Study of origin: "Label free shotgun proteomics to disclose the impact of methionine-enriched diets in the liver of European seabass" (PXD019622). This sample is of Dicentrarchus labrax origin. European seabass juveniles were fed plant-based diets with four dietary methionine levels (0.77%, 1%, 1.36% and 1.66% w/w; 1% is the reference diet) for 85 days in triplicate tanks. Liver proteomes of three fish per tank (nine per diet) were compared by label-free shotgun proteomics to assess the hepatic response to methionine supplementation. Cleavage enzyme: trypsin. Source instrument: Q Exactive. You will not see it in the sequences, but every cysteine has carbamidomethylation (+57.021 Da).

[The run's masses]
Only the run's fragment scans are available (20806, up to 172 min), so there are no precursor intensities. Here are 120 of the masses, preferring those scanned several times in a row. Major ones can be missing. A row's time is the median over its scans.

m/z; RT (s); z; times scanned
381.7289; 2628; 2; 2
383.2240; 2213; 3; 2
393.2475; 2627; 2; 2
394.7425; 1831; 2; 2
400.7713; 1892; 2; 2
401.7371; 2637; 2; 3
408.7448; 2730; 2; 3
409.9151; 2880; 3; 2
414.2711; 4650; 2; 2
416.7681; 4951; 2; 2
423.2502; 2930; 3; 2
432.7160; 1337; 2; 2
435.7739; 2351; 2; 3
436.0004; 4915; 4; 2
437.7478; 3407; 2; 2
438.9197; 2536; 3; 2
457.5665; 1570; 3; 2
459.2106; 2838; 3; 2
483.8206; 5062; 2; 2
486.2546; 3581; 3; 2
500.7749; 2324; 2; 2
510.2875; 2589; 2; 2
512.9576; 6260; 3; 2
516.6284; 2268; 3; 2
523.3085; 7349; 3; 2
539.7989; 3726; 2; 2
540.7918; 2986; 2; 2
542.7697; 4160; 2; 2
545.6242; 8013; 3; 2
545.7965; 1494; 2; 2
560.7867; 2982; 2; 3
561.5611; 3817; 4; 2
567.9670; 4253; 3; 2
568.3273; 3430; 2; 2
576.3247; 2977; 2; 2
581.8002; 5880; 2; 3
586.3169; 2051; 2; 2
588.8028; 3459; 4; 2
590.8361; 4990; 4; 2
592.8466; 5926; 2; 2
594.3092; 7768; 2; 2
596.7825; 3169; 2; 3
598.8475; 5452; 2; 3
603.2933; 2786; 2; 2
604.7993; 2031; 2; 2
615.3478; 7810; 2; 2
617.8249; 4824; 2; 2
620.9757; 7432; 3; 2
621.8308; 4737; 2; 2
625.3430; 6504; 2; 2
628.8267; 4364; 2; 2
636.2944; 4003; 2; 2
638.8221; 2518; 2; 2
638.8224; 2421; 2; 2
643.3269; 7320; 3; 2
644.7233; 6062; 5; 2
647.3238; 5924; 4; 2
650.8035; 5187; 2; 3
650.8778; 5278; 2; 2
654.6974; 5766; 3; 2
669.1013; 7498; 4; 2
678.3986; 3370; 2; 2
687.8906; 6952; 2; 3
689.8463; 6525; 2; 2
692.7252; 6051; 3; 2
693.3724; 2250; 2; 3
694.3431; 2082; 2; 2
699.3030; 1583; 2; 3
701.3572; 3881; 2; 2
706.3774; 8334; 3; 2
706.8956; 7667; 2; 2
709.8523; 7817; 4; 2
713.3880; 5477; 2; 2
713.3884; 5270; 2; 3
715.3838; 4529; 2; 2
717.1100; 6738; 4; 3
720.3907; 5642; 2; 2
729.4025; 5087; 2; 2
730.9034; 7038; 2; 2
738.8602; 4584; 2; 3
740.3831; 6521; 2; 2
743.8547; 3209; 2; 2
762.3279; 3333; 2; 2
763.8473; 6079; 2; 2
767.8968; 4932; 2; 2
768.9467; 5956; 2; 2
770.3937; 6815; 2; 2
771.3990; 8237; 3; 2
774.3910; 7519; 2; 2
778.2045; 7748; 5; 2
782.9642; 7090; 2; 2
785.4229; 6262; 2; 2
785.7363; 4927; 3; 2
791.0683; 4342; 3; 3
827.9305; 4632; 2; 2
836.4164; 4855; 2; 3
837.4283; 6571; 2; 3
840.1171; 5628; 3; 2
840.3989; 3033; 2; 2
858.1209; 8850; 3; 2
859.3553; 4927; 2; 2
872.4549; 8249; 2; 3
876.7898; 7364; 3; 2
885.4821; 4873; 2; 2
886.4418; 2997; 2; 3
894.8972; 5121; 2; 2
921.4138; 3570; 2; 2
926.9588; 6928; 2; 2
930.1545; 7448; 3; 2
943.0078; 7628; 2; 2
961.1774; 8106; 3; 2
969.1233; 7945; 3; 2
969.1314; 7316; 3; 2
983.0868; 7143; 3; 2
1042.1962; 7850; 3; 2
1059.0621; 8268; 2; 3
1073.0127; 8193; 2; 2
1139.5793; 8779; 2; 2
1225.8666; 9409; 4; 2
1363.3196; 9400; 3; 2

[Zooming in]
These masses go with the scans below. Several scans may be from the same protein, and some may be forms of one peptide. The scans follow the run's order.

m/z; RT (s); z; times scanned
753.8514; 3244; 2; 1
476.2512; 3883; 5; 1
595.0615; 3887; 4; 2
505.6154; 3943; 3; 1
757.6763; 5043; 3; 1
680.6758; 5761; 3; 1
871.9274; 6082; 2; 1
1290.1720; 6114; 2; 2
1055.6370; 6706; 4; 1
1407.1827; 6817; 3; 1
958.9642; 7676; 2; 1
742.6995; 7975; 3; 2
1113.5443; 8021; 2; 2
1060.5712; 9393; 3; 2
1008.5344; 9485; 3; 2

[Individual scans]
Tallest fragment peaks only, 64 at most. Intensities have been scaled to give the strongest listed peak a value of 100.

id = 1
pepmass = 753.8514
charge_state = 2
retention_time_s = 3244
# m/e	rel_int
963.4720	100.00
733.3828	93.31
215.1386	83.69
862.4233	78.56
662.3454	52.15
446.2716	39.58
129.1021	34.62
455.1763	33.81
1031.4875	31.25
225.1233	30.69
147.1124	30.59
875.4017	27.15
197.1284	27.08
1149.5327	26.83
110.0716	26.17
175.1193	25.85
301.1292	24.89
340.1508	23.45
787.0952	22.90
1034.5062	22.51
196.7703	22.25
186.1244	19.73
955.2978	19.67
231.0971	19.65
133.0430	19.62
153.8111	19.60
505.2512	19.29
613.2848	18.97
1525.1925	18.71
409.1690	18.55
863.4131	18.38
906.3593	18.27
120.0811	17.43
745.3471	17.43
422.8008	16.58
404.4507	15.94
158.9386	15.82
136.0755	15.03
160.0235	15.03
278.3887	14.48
Peptide call: ELDDATEASEGLTR, probability 99%
Annotated peaks:
- 963.47: y9
- 733.38: y7
- 215.14: a2
- 862.42: y8
- 662.35: y6
- 446.27: y4
- 455.18: b4-H2O
- 225.12: b2-H2O
- 1149.53: y11
- 175.12: y1
- 340.15: b3-H2O
- 1034.51: y10
- 231.10: internal TE

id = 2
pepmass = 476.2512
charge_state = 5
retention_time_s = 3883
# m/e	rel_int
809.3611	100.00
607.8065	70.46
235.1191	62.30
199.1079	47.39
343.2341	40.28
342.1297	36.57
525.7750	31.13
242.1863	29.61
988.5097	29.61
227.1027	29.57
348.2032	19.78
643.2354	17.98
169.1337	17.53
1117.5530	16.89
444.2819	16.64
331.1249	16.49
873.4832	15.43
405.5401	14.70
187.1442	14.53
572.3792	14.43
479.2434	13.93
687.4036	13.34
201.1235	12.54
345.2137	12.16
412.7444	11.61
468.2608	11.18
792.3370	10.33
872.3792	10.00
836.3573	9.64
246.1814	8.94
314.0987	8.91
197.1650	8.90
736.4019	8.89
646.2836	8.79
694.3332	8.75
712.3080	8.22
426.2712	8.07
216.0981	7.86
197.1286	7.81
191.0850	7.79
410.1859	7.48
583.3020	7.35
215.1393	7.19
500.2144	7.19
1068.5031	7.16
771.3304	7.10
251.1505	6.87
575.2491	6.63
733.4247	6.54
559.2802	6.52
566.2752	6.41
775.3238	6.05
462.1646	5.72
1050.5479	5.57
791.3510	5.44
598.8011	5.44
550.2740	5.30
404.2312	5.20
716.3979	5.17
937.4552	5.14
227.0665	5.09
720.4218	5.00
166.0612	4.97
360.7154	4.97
Peptide call: LKPHLMSQDIPEDWDKTPVK, probability 99%
Annotated peaks:
- 607.81: y10 2+
- 343.23: y3
- 342.13: internal PED
- 525.78: b9 2+
- 242.19: b2
- 988.51: y8
- 348.20: internal PHL
- 643.24: internal PEDWD
- 1117.55: y9
- 444.28: y4
- 331.12: internal SQD
- 873.48: y7
- 405.54: y10 3+
- 572.38: y5
- 479.24: internal PHLM
- 687.40: y6
- 468.26: b8 2+
- 246.18: y2
- 694.33: internal PHLMSQ
- 426.27: y4-H2O
- 771.33: internal PEDWDK
- 559.28: y9 2+
- 566.28: internal PHLMS
- 462.16: internal MSQD
- 1050.55: b9
- 598.80: y10-H2O 2+
- 550.27: y9-H2O 2+
- 404.23: b7 2+
- 720.42: b6
- 360.72: b6 2+

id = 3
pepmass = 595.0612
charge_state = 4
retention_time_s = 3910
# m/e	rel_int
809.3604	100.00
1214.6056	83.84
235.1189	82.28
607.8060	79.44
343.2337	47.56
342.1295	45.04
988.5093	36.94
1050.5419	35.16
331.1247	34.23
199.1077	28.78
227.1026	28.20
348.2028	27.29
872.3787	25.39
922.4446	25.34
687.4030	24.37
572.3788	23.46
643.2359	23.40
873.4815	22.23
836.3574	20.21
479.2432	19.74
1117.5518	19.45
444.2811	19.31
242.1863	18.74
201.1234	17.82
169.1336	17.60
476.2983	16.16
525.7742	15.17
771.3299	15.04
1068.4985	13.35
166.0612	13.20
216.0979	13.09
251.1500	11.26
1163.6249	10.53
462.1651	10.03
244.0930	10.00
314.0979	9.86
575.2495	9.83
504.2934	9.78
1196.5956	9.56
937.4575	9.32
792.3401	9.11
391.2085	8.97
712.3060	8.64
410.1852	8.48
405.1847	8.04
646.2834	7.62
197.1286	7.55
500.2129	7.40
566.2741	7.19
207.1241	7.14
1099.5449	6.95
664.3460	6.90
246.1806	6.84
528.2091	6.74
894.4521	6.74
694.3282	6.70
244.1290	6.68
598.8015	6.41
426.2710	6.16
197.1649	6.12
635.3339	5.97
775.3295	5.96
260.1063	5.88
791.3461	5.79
Same neutral mass as scan 2, in a different charge state and at about the same time. Recurring here: scan 2's y3, y4, y5, y6, y7, y8, y9 and y10 2+.
Peptide call: LKPHLMSQDIPEDWDKTPVK, probability 99%
Annotated peaks:
- 1214.61: y10
- 235.12: internal PH
- 607.81: y10 2+
- 343.23: y3
- 342.13: internal PED
- 988.51: y8
- 1050.54: b9
- 331.12: internal SQD
- 199.11: internal TP
- 227.10: internal PE
- 348.20: internal PHL
- 687.40: y6
- 572.38: y5
- 643.24: internal PEDWD
- 873.48: y7
- 479.24: internal PHLM
- 1117.55: y9
- 444.28: y4
- 242.19: b2
- 169.13: internal PV-CO
- 476.30: b4
- 525.77: b9 2+
- 771.33: internal PEDWDK
- 216.10: internal SQ
- 251.15: internal HL
- 1163.62: b10
- 462.17: internal MSQD
- 244.09: internal QD
- 1196.60: y10-H2O
- 197.13: internal PV
- 566.27: internal PHLMS
- 207.12: internal PH-CO
- 1099.54: y9-H2O
- 664.35: y11 2+
- 246.18: y2
- 528.21: internal PEDW
- 244.13: internal DK
- 598.80: y10-H2O 2+
- 426.27: y4-H2O

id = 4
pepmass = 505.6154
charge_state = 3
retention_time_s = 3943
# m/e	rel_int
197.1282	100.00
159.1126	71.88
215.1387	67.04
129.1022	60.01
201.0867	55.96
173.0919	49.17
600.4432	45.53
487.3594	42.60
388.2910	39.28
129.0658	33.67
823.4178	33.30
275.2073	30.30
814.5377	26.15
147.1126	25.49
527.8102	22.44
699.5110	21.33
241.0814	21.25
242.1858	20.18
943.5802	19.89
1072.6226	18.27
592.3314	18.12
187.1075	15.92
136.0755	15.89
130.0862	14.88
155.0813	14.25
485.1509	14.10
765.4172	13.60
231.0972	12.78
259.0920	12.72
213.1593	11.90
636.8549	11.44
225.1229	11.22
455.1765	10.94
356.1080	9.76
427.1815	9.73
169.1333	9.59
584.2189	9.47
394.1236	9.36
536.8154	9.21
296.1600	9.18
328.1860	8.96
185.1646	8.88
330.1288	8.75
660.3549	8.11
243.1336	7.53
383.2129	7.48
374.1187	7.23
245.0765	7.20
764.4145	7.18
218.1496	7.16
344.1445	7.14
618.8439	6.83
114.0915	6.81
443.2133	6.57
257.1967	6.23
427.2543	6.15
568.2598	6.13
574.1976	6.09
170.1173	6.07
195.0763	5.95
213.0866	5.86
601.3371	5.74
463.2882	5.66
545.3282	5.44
Peptide call: EIAEEEDVLVLKK, probability 99%
Annotated peaks:
- 215.14: a2
- 129.10: y1-H2O
- 600.44: y5
- 487.36: y4
- 388.29: y3
- 275.21: y2
- 814.54: y7
- 147.11: y1
- 527.81: y9-H2O 2+
- 699.51: y6
- 943.58: y8
- 1072.62: y9
- 592.33: y10-H2O 2+
- 130.09: y1-NH3
- 636.85: y11 2+
- 225.12: b2-H2O
- 356.11: internal EED-H2O
- 536.82: y9 2+
- 296.16: b3-H2O
- 328.19: internal DVL
- 330.13: internal AEE
- 243.13: b2
- 374.12: internal EED
- 344.14: internal EDV
- 443.21: b4
- 257.20: y2-H2O
- 427.25: internal DVLV
- 601.34: y10 2+
- 463.29: y8-H2O 2+

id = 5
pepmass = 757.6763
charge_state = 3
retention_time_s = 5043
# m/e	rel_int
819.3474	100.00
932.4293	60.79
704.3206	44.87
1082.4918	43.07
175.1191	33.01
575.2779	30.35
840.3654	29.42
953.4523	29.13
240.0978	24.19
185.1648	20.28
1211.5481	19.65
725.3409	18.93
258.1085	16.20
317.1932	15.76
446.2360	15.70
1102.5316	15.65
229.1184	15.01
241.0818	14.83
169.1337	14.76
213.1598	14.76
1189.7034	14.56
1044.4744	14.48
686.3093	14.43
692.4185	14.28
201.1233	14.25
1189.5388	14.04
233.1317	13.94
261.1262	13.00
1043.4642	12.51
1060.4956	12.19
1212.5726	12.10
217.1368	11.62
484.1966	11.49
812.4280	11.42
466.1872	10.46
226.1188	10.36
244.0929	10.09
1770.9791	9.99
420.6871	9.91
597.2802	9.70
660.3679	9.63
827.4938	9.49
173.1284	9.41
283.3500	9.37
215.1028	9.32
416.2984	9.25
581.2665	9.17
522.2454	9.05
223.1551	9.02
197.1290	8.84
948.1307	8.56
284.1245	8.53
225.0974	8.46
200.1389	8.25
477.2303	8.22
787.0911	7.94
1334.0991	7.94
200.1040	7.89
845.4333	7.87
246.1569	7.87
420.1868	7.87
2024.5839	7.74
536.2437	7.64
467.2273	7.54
Peptide call: MQSHIQDLEEQLDEEEAAR, probability 99%
Annotated peaks:
- 819.35: y7
- 932.43: y8
- 704.32: y6
- 1082.49: b9
- 175.12: y1
- 575.28: y5
- 840.37: b7
- 953.45: b8
- 240.10: internal EQ-H2O
- 1211.55: b10
- 725.34: b6
- 258.11: internal EQ
- 317.19: y3
- 446.24: y4
- 229.12: internal DL
- 1044.47: y9-NH3 iso1
- 686.31: y6-H2O
- 201.12: internal DL-CO
- 1189.54: y10
- 1043.46: y9-NH3
- 1060.50: y9
- 484.20: b4
- 466.19: b4-H2O
- 244.09: internal QD
- 420.69: b7 2+
- 597.28: b5
- 225.10: internal SH
- 477.23: b8 2+
- 246.16: y2

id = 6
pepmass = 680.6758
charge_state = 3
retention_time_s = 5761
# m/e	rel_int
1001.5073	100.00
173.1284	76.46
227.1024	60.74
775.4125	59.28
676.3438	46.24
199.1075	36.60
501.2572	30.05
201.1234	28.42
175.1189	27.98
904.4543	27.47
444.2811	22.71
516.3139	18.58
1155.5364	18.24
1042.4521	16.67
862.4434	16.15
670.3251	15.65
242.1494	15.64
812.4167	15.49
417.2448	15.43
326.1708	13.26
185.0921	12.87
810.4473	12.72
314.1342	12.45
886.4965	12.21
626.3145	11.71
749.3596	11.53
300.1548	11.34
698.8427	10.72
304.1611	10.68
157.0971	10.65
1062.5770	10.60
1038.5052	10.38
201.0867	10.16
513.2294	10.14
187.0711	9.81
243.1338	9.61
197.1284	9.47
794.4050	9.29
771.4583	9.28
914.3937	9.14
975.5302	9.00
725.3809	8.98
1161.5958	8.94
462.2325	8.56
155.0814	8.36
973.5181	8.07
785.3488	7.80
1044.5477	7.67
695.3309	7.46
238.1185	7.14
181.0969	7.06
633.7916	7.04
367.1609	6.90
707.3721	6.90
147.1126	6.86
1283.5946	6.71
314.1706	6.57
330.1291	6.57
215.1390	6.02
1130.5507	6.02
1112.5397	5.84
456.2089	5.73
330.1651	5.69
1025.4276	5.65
Peptide call: SLEAEILQLQEDHAASER with an M+1 precursor, probability 99%
Annotated peaks:
- 173.13: a2
- 201.12: b2
- 175.12: y1
- 1155.54: y10
- 1042.45: y9
- 670.33: y6
- 698.84: y12 2+
- 304.16: y2
- 914.39: y8
- 462.23: y4
- 785.35: y7
- 633.79: y11-NH3 2+
- 1283.59: y11
- 314.17: internal LEA
- 330.13: internal EAE
- 330.17: b3
- 1025.43: y9-NH3
Probable second peptide in the scan: GPTEQLVSPEPEVCVLER (3+, m/z 680.34): b2 155.08, y3 417.24, b5 513.23, y4 516.31, b6 626.31, y5 676.34, b7 725.38, y6 775.41, b8 812.42, y7 904.45, y8 1001.51, b10 1038.51, y9 1130.55

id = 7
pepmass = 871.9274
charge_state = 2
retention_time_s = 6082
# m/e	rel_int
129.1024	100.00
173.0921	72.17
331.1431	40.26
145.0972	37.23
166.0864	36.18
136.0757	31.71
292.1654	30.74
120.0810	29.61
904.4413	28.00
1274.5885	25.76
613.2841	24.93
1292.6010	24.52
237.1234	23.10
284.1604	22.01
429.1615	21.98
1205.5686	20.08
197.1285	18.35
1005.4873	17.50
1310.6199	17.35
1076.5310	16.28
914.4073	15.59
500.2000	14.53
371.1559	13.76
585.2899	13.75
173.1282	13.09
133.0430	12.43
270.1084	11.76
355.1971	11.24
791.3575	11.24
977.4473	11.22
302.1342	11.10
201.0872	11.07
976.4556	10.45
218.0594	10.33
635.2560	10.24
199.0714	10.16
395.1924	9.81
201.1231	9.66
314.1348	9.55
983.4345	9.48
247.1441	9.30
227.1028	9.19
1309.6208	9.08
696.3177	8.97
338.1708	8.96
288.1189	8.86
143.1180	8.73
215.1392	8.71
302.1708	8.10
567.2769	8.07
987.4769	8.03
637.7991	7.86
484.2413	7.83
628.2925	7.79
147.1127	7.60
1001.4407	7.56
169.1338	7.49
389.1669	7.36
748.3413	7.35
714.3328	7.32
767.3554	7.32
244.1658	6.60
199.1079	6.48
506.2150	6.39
Peptide call: YKPESDAITAESITAF, probability 99%
Annotated peaks:
- 166.09: y1
- 136.08: Y immonium
- 292.17: b2
- 120.08: F immonium
- 904.44: b8
- 1274.59: b12-H2O
- 613.28: internal PESDAI
- 1292.60: b12
- 237.12: y2
- 284.16: internal SIT-H2O
- 429.16: internal PESD
- 1205.57: b11
- 1005.49: b9
- 1076.53: b10
- 500.20: internal PESDA
- 270.11: internal AES-H2O
- 355.20: internal KPE
- 791.36: b7
- 302.13: internal TAE
- 314.13: internal PES
- 338.17: y3
- 288.12: internal AES
- 302.17: internal SIT
- 987.48: b9-H2O
- 637.80: b12-H2O 2+
- 389.17: internal TAES

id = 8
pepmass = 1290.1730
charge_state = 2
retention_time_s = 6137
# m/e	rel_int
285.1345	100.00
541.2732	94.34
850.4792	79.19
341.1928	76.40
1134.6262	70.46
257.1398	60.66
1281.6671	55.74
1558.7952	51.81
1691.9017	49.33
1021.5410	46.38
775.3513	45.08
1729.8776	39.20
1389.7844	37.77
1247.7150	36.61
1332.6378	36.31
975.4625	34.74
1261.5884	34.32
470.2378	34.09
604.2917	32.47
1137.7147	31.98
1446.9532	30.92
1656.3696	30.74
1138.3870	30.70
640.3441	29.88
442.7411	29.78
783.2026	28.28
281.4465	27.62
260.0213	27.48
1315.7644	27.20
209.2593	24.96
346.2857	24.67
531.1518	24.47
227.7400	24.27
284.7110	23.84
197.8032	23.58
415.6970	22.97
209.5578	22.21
Peptide call: HFATFGNLSTNAAILGNPLVAEHGK, probability 99%
Annotated peaks:
- 285.13: b2
- 541.27: y5
- 850.48: y8
- 341.19: y3
- 1134.63: y11
- 257.14: a2
- 1281.67: precursor-NH3 2+
- 1558.80: b15
- 1691.90: y17
- 1021.54: y10
- 775.35: b7
- 1729.88: b17
- 1389.78: y14
- 1247.72: y12
- 1332.64: b13
- 975.46: b9
- 1261.59: b12
- 470.24: y4
- 604.29: b5
- 640.34: y6

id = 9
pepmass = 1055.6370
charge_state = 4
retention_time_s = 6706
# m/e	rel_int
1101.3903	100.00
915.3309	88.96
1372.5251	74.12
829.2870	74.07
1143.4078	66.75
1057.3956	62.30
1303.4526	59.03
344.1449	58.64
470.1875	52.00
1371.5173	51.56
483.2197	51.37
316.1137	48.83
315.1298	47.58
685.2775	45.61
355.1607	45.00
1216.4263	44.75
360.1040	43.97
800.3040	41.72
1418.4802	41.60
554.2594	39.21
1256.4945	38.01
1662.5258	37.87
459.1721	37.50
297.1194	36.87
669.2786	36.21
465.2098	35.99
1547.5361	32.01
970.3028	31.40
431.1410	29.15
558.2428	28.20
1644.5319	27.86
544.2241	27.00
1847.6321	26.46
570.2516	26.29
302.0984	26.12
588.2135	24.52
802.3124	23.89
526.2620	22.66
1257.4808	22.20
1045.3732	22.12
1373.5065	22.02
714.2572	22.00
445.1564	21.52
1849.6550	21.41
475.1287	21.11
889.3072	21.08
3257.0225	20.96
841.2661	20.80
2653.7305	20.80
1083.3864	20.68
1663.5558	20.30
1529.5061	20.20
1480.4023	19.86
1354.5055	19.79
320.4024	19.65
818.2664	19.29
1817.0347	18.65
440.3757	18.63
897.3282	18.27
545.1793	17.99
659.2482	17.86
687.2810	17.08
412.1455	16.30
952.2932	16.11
Peptide call: EGGAPAADDEDDLDAEDLDDVDEGQDEDSDGEDDDGHDEL, probability 90%
Annotated peaks:
- 1101.39: y10
- 915.33: y8
- 1372.53: b14 iso1
- 1143.41: b12
- 1303.45: y12
- 344.14: internal DDL
- 470.19: internal PAADD
- 1371.52: b14
- 483.22: b6
- 316.11: internal DAE
- 315.13: b4
- 685.28: y6
- 355.16: internal PAAD
- 1216.43: y11
- 360.10: internal DDE
- 800.30: y7
- 1418.48: y13
- 554.26: b7
- 1256.49: b13
- 459.17: internal DDLD
- 297.12: b4-H2O
- 669.28: b8
- 465.21: b6-H2O
- 1547.54: y14
- 431.14: internal ADDE
- 1644.53: y15-H2O
- 1847.63: y17
- 570.25: y5
- 302.10: internal ADD
- 526.26: a7
- 445.16: internal DDVD
- 475.13: internal DDED
- 1083.39: y10-H2O
- 1529.51: y14-H2O
- 897.33: y8-H2O

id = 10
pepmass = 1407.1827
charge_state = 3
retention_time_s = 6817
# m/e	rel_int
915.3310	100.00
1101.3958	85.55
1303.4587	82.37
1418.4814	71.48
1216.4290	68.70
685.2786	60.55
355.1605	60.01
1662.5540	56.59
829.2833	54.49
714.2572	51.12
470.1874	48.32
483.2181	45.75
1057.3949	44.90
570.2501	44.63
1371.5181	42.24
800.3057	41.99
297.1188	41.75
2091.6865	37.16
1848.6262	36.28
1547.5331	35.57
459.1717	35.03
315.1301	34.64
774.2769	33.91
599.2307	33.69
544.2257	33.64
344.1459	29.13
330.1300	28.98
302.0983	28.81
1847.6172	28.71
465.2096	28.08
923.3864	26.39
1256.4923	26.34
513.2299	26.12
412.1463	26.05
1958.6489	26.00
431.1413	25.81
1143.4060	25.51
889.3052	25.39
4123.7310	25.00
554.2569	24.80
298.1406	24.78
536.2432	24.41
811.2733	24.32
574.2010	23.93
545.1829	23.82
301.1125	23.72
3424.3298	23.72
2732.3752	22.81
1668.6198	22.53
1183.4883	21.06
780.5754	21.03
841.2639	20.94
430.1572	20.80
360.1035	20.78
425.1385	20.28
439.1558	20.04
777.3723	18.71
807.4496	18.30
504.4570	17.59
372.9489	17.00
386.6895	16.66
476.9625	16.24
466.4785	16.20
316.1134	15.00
Same neutral mass as scan 9, at another charge, but 2 min later. Shared peaks include scan 9's y7, y8, y10, y11, y12, y13, y14 and y17.
Peptide call: EGGAPAADDEDDLDAEDLDDVDEGQDEDSDGEDDDGHDEL, probability 90%
Annotated peaks:
- 915.33: y8
- 1101.40: y10
- 1303.46: y12
- 1418.48: y13
- 1216.43: y11
- 685.28: y6
- 355.16: internal PAAD
- 1662.55: y15
- 470.19: internal PAADD
- 483.22: b6
- 570.25: y5
- 1371.52: b14
- 800.31: y7
- 297.12: b4-H2O
- 2091.69: y19
- 1848.63: y17 iso1
- 1547.53: y14
- 459.17: internal DDLD
- 315.13: b4
- 599.23: internal PAADDE
- 344.15: internal DDL
- 330.13: internal DDV
- 302.10: internal ADD
- 1847.62: y17
- 465.21: b6-H2O
- 1256.49: b13
- 513.23: y4
- 1958.65: y18-H2O
- 431.14: internal ADDE
- 1143.41: b12
- 554.26: b7
- 536.24: b7-H2O
- 301.11: internal GQD
- 1668.62: b17-H2O
- 430.16: internal DEGQ
- 360.10: internal DDE
- 425.14: internal DDGH
- 439.16: internal GHDE
- 316.11: internal DAE

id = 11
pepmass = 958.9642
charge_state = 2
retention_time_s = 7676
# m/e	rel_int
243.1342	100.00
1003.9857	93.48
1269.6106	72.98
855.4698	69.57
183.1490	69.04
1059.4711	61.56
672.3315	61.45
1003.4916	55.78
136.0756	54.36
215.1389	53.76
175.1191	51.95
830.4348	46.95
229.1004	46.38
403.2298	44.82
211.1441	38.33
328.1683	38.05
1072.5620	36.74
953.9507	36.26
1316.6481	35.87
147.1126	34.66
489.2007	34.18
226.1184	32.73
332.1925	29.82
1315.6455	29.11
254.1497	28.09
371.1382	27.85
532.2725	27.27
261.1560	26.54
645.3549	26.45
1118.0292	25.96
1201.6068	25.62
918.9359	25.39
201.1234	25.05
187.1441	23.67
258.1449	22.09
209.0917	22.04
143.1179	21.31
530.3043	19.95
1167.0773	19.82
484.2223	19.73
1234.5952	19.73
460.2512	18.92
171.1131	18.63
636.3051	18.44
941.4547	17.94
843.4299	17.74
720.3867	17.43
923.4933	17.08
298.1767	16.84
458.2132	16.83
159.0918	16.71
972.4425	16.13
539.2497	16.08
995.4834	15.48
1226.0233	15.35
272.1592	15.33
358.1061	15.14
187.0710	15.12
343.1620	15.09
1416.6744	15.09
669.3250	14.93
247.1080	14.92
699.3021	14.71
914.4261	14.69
Peptide call: LEMDLNELEGQIEAANK, probability 99%
Annotated peaks:
- 243.13: b2
- 215.14: a2
- 830.43: y8
- 403.23: y4
- 1072.56: y10
- 1316.65: y12 iso1
- 147.11: y1
- 489.20: b4
- 332.19: y3
- 1315.65: y12
- 532.27: y5
- 261.16: y2
- 645.35: y6
- 1201.61: y11
- 343.16: internal DLN
- 699.30: b6-NH3

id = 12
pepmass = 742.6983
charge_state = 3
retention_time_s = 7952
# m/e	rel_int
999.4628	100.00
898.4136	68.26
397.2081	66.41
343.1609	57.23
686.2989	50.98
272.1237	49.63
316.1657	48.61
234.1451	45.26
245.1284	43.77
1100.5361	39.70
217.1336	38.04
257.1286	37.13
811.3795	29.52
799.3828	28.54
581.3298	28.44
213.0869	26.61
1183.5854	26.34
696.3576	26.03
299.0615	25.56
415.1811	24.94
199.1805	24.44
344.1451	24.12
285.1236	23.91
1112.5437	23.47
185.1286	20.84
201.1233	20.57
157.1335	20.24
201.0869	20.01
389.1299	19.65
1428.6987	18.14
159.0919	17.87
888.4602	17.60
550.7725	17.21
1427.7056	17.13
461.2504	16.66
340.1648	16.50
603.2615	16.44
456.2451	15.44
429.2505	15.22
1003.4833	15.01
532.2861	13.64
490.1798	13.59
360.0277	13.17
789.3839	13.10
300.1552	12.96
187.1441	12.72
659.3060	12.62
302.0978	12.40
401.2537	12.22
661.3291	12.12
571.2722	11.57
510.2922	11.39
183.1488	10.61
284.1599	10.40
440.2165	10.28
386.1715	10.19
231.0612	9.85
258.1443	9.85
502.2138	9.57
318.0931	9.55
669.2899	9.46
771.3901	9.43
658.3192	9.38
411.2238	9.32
Peptide call: AAEAIDDIPFAITSDDAIYSK, probability 99%
Annotated peaks:
- 999.46: y9
- 898.41: y8
- 397.21: y3
- 343.16: b4
- 686.30: b7
- 272.12: b3
- 316.17: internal PFA
- 234.15: y2
- 245.13: internal PF
- 217.13: internal PF-CO
- 811.38: y7
- 799.38: b8
- 581.33: y5
- 1183.59: y11
- 696.36: y6
- 415.18: internal AIDD
- 344.15: internal IDD
- 1112.54: y10
- 185.13: internal AI
- 157.13: internal AI-CO
- 201.09: internal AE
- 389.13: internal SDDA
- 1428.70: y13 iso1
- 1427.71: y13
- 340.16: y6-NH3 2+
- 456.25: b5
- 429.25: internal IPFA
- 300.16: internal AID
- 302.10: internal DDA
- 571.27: b6
- 510.29: y4
- 231.06: internal DD
- 318.09: internal SDD
- 771.39: a8

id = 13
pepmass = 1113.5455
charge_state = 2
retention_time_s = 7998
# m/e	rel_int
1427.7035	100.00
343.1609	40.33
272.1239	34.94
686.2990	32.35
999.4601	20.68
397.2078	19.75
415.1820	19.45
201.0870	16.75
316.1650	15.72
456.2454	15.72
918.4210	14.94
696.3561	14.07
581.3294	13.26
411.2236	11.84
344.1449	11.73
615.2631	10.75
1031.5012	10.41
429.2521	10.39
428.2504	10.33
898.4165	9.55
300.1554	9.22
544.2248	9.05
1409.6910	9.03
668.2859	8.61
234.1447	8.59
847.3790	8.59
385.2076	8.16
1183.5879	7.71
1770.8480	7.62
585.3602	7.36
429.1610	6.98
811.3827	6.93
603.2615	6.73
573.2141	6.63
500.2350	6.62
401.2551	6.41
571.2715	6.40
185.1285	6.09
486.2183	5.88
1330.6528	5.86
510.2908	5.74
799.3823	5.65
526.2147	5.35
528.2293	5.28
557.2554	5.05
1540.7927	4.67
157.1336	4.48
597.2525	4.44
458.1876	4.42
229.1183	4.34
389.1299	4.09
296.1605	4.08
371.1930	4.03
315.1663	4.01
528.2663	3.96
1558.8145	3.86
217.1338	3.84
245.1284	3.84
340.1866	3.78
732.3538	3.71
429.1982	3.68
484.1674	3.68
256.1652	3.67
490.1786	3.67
The same neutral mass as scan 12, at another charge. The peaks in common include scan 12's y4, y5, y6, y7, y8, y9, y11 and y13.
Peptide call: AAEAIDDIPFAITSDDAIYSK, probability 99%
Annotated peaks:
- 1427.70: y13
- 343.16: b4
- 272.12: b3
- 686.30: b7
- 999.46: y9
- 397.21: y3
- 415.18: internal AIDD
- 201.09: internal AE
- 316.17: internal PFA
- 456.25: b5
- 696.36: y6
- 581.33: y5
- 344.14: internal IDD
- 429.25: internal IPFA
- 428.25: a5
- 898.42: y8
- 300.16: internal AID
- 1409.69: y13-H2O
- 668.29: b7-H2O
- 234.14: y2
- 385.21: internal AEAI
- 1183.59: y11
- 1770.85: y16
- 811.38: y7
- 571.27: b6
- 185.13: internal AI
- 1330.65: y12
- 510.29: y4
- 799.38: b8
- 1540.79: y14
- 157.13: internal AI-CO
- 229.12: internal ID
- 389.13: internal SDDA
- 315.17: a4
- 217.13: internal PF-CO
- 245.13: internal PF
- 429.20: internal EAID

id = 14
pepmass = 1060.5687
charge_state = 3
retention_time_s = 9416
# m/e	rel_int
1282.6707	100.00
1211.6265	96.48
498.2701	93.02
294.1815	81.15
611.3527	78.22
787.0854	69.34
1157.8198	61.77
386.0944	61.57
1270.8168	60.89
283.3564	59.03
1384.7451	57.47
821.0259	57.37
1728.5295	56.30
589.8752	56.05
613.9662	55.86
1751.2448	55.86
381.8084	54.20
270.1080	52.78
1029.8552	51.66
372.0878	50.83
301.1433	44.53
Peptide call: RTGPAVTTLSAVTEAESLIADSEVAVIGFFK, probability 60%; alternatively something else, probability 40%
Annotated peaks:
- 1282.67: y12
- 1211.63: y11
- 498.27: y4
- 294.18: y2
- 611.35: y5
- 1384.75: b14

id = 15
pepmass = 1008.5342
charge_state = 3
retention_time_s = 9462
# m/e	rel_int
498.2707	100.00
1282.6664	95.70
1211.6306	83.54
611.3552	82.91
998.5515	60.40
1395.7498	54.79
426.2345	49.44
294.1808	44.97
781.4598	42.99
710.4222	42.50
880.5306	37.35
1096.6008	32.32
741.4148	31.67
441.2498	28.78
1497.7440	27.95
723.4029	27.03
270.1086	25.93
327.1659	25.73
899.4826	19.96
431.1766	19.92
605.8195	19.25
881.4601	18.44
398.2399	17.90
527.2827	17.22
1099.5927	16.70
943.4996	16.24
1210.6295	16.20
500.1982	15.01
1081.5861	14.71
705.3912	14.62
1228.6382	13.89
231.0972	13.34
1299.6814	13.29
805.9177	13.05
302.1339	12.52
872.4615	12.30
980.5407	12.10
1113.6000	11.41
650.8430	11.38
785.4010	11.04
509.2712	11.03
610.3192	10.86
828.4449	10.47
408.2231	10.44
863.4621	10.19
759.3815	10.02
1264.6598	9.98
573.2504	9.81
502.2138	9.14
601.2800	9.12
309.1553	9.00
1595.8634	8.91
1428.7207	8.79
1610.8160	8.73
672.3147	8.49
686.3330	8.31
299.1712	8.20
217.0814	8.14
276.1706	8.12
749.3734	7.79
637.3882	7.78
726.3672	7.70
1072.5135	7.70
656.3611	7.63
Peptide call: TGPAVTTLSAVTEAESLIADSEVAVIGFFK, probability 99%
Annotated peaks:
- 498.27: y4
- 1282.67: y12
- 1211.63: y11
- 611.36: y5
- 998.55: b11
- 1395.75: y13
- 426.23: b5
- 294.18: y2
- 781.46: y7
- 710.42: y6
- 880.53: y8
- 1096.60: y10
- 741.41: b8
- 441.25: y3
- 1497.74: b16-H2O
- 723.40: b8-H2O
- 327.17: b4
- 899.48: b10
- 431.18: internal TEAE
- 398.24: a5
- 527.28: b6
- 1099.59: b12
- 1210.63: b13-H2O
- 1081.59: b12-H2O
- 1228.64: b13
- 231.10: internal TE
- 1299.68: b14
- 302.13: internal TEA
- 980.54: b11-H2O
- 509.27: b6-H2O
- 610.32: b7-H2O
- 828.44: b9
- 408.22: b5-H2O
- 1264.66: y12-H2O
- 309.16: b4-H2O
- 1595.86: y15
- 1428.72: b15
- 1610.82: b17-H2O
- 299.17: a4
- 217.08: internal ES
- 276.17: y2-H2O

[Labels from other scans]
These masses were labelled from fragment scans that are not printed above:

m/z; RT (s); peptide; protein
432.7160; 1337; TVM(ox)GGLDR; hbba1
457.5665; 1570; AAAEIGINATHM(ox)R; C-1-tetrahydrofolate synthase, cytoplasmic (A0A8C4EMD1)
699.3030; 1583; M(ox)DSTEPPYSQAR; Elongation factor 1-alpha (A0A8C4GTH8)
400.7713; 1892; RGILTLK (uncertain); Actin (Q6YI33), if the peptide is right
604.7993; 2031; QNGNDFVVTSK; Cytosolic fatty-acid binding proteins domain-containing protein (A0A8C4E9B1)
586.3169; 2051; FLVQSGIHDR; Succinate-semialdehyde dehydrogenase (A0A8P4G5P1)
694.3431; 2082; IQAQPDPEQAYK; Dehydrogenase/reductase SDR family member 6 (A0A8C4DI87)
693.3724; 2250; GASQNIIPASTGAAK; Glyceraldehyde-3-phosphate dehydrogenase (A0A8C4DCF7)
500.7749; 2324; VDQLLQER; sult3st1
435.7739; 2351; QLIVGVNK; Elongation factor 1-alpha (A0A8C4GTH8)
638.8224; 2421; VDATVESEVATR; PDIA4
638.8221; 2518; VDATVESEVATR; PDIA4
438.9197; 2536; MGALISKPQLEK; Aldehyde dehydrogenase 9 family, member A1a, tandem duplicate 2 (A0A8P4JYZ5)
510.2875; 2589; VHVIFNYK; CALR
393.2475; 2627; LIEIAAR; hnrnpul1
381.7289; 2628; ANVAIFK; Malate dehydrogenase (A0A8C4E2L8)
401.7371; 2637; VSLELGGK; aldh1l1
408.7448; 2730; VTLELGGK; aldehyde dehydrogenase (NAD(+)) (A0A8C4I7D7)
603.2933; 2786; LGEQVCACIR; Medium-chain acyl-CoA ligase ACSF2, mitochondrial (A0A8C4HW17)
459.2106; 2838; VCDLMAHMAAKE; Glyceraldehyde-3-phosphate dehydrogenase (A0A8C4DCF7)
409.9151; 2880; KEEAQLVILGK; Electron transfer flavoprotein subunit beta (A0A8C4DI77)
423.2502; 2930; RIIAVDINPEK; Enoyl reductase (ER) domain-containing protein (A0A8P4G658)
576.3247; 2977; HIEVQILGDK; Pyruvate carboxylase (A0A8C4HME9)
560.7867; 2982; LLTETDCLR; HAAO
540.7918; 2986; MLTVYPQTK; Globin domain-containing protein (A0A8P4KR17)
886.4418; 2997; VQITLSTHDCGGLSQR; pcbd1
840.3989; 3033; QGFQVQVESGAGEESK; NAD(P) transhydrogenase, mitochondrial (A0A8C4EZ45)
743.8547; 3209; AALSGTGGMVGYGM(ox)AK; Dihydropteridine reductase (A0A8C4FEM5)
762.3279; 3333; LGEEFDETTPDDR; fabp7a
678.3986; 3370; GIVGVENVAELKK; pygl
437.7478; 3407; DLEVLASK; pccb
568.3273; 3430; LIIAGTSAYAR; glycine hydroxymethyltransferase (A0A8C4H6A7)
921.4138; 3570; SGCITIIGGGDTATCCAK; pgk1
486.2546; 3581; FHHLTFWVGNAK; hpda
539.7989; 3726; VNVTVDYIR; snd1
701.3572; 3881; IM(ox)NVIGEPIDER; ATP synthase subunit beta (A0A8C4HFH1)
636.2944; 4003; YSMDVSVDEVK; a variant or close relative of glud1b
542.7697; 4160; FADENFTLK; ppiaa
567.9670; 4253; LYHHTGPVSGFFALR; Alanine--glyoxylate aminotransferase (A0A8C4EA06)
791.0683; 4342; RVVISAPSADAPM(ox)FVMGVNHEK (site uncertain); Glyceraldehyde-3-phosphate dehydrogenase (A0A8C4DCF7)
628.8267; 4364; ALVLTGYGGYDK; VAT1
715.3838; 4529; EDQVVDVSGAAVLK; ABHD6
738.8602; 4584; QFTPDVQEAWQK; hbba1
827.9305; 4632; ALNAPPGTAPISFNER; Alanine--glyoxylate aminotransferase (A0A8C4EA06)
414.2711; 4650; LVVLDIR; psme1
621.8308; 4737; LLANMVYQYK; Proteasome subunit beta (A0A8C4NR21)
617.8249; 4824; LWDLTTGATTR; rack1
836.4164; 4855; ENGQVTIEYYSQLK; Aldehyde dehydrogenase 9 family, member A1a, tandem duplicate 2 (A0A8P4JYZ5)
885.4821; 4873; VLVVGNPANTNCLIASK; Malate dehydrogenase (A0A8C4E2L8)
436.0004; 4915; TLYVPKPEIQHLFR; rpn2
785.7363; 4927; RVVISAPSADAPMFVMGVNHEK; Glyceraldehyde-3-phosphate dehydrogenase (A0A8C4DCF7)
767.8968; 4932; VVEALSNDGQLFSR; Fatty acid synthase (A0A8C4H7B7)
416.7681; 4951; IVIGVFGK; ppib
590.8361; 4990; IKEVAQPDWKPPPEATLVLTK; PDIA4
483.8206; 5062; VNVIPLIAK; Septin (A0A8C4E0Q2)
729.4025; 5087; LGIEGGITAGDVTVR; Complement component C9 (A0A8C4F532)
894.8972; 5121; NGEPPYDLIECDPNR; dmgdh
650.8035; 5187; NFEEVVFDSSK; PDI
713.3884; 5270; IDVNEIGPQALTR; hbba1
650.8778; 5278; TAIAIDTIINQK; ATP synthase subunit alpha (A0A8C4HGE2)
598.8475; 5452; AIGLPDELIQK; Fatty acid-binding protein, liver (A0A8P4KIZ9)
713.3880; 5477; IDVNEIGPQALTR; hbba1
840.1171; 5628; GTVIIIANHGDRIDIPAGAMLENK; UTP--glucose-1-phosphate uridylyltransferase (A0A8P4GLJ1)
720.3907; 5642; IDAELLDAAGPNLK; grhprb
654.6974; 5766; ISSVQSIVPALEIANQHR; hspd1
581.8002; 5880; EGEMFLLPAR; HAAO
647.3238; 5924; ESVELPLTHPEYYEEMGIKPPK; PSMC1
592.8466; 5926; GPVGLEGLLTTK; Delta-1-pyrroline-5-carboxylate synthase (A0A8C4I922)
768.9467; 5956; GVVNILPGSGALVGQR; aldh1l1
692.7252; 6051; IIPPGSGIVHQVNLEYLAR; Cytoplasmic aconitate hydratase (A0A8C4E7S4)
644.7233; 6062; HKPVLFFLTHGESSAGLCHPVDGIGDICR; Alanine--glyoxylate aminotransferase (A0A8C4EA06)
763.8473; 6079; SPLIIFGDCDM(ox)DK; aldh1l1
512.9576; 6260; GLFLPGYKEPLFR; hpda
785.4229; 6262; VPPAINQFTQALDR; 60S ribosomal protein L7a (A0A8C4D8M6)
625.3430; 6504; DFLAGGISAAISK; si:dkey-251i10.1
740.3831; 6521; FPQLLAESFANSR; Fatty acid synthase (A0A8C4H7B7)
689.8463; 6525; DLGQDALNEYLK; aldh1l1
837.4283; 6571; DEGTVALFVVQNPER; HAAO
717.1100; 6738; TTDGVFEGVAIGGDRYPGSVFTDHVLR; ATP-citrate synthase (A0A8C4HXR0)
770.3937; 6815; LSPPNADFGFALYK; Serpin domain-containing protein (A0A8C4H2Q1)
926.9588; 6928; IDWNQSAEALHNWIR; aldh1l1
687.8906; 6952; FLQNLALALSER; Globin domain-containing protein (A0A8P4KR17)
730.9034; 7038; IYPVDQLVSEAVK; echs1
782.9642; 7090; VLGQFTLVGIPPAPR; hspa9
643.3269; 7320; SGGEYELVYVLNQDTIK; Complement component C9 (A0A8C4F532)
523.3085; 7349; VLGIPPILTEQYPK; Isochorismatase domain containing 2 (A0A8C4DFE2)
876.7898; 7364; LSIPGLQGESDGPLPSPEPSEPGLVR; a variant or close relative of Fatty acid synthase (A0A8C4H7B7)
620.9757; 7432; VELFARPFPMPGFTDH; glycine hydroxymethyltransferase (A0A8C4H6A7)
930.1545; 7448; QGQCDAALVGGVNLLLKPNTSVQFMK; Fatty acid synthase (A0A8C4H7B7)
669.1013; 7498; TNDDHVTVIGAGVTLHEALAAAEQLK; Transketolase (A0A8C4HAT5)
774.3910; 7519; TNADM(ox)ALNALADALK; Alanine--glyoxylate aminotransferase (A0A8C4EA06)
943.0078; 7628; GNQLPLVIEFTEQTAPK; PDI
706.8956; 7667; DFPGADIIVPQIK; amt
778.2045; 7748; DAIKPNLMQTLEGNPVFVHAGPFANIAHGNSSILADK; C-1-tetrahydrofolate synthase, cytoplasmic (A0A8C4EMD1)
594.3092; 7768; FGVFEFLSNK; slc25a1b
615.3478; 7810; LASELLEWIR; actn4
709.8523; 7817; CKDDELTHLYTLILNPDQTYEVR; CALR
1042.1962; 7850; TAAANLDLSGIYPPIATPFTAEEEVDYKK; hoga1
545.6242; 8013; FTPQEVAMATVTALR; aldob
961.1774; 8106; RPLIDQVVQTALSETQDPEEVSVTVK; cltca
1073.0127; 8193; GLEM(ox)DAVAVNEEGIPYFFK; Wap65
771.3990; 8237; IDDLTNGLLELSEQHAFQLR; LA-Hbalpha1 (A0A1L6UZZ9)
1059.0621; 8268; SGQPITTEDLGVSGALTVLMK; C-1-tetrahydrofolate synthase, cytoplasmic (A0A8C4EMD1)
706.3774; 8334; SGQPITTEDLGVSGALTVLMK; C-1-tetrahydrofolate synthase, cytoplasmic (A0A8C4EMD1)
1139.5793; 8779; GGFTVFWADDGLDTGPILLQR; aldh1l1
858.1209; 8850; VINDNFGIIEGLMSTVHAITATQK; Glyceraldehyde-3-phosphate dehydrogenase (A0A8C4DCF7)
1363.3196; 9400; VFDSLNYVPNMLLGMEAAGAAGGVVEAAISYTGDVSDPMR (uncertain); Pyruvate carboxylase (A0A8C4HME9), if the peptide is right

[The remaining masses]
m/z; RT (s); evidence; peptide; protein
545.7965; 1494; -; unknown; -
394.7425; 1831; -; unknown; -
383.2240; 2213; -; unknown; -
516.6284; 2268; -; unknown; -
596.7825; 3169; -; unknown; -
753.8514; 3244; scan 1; ELDDATEASEGLTR; Myosin, heavy chain 10, non-muscle (A0A8C4I0J8)
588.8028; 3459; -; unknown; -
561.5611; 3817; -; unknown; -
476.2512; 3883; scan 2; LKPHLMSQDIPEDWDKTPVK; PDI
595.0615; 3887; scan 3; LKPHLMSQDIPEDWDKTPVK; PDI
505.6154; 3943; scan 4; EIAEEEDVLVLKK; PDI
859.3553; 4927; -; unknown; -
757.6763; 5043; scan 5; MQSHIQDLEEQLDEEEAAR; Myosin, heavy chain 10, non-muscle (A0A8C4I0J8)
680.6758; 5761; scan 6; SLEAEILQLQEDHAASER with an M+1 precursor; Myosin, heavy chain 10, non-muscle (A0A8C4I0J8)
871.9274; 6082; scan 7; YKPESDAITAESITAF; PDI
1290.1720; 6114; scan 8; HFATFGNLSTNAAILGNPLVAEHGK; a variant or close relative of hbba1
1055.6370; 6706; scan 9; EGGAPAADDEDDLDAEDLDDVDEGQDEDSDGEDDDGHDEL; PDI
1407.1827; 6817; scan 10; EGGAPAADDEDDLDAEDLDDVDEGQDEDSDGEDDDGHDEL; PDI
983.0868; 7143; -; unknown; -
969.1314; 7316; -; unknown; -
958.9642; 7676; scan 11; LEMDLNELEGQIEAANK; Myosin, heavy chain 10, non-muscle (A0A8C4I0J8)
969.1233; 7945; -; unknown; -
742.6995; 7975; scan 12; AAEAIDDIPFAITSDDAIYSK; PDI
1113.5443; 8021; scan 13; AAEAIDDIPFAITSDDAIYSK; PDI
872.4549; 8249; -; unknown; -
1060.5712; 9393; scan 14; RTGPAVTTLSAVTEAESLIADSEVAVIGFFK (uncertain); PDI, if the peptide is right
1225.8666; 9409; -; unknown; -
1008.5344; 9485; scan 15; TGPAVTTLSAVTEAESLIADSEVAVIGFFK; PDI

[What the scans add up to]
- Scans 1, 5, 6 and 11: 4 peptides of Myosin, heavy chain 10, non-muscle (LOC127354065, A0A8C4I0J8). These scans cover residues 990-1008, 1664-1680, 1726-1743 and 1948-1961 of its 2019 residues.
- Scans 2, 3, 4, 7, 9, 10, 12, 13 and 15: 6 peptides of Protein disulfide-isomerase (PDI, U3LS30). These scans cover residues 17-29, 131-160, 173-193, 325-340, 349-368 and 474-513 of its 513 residues. Scan 14 may belong here too.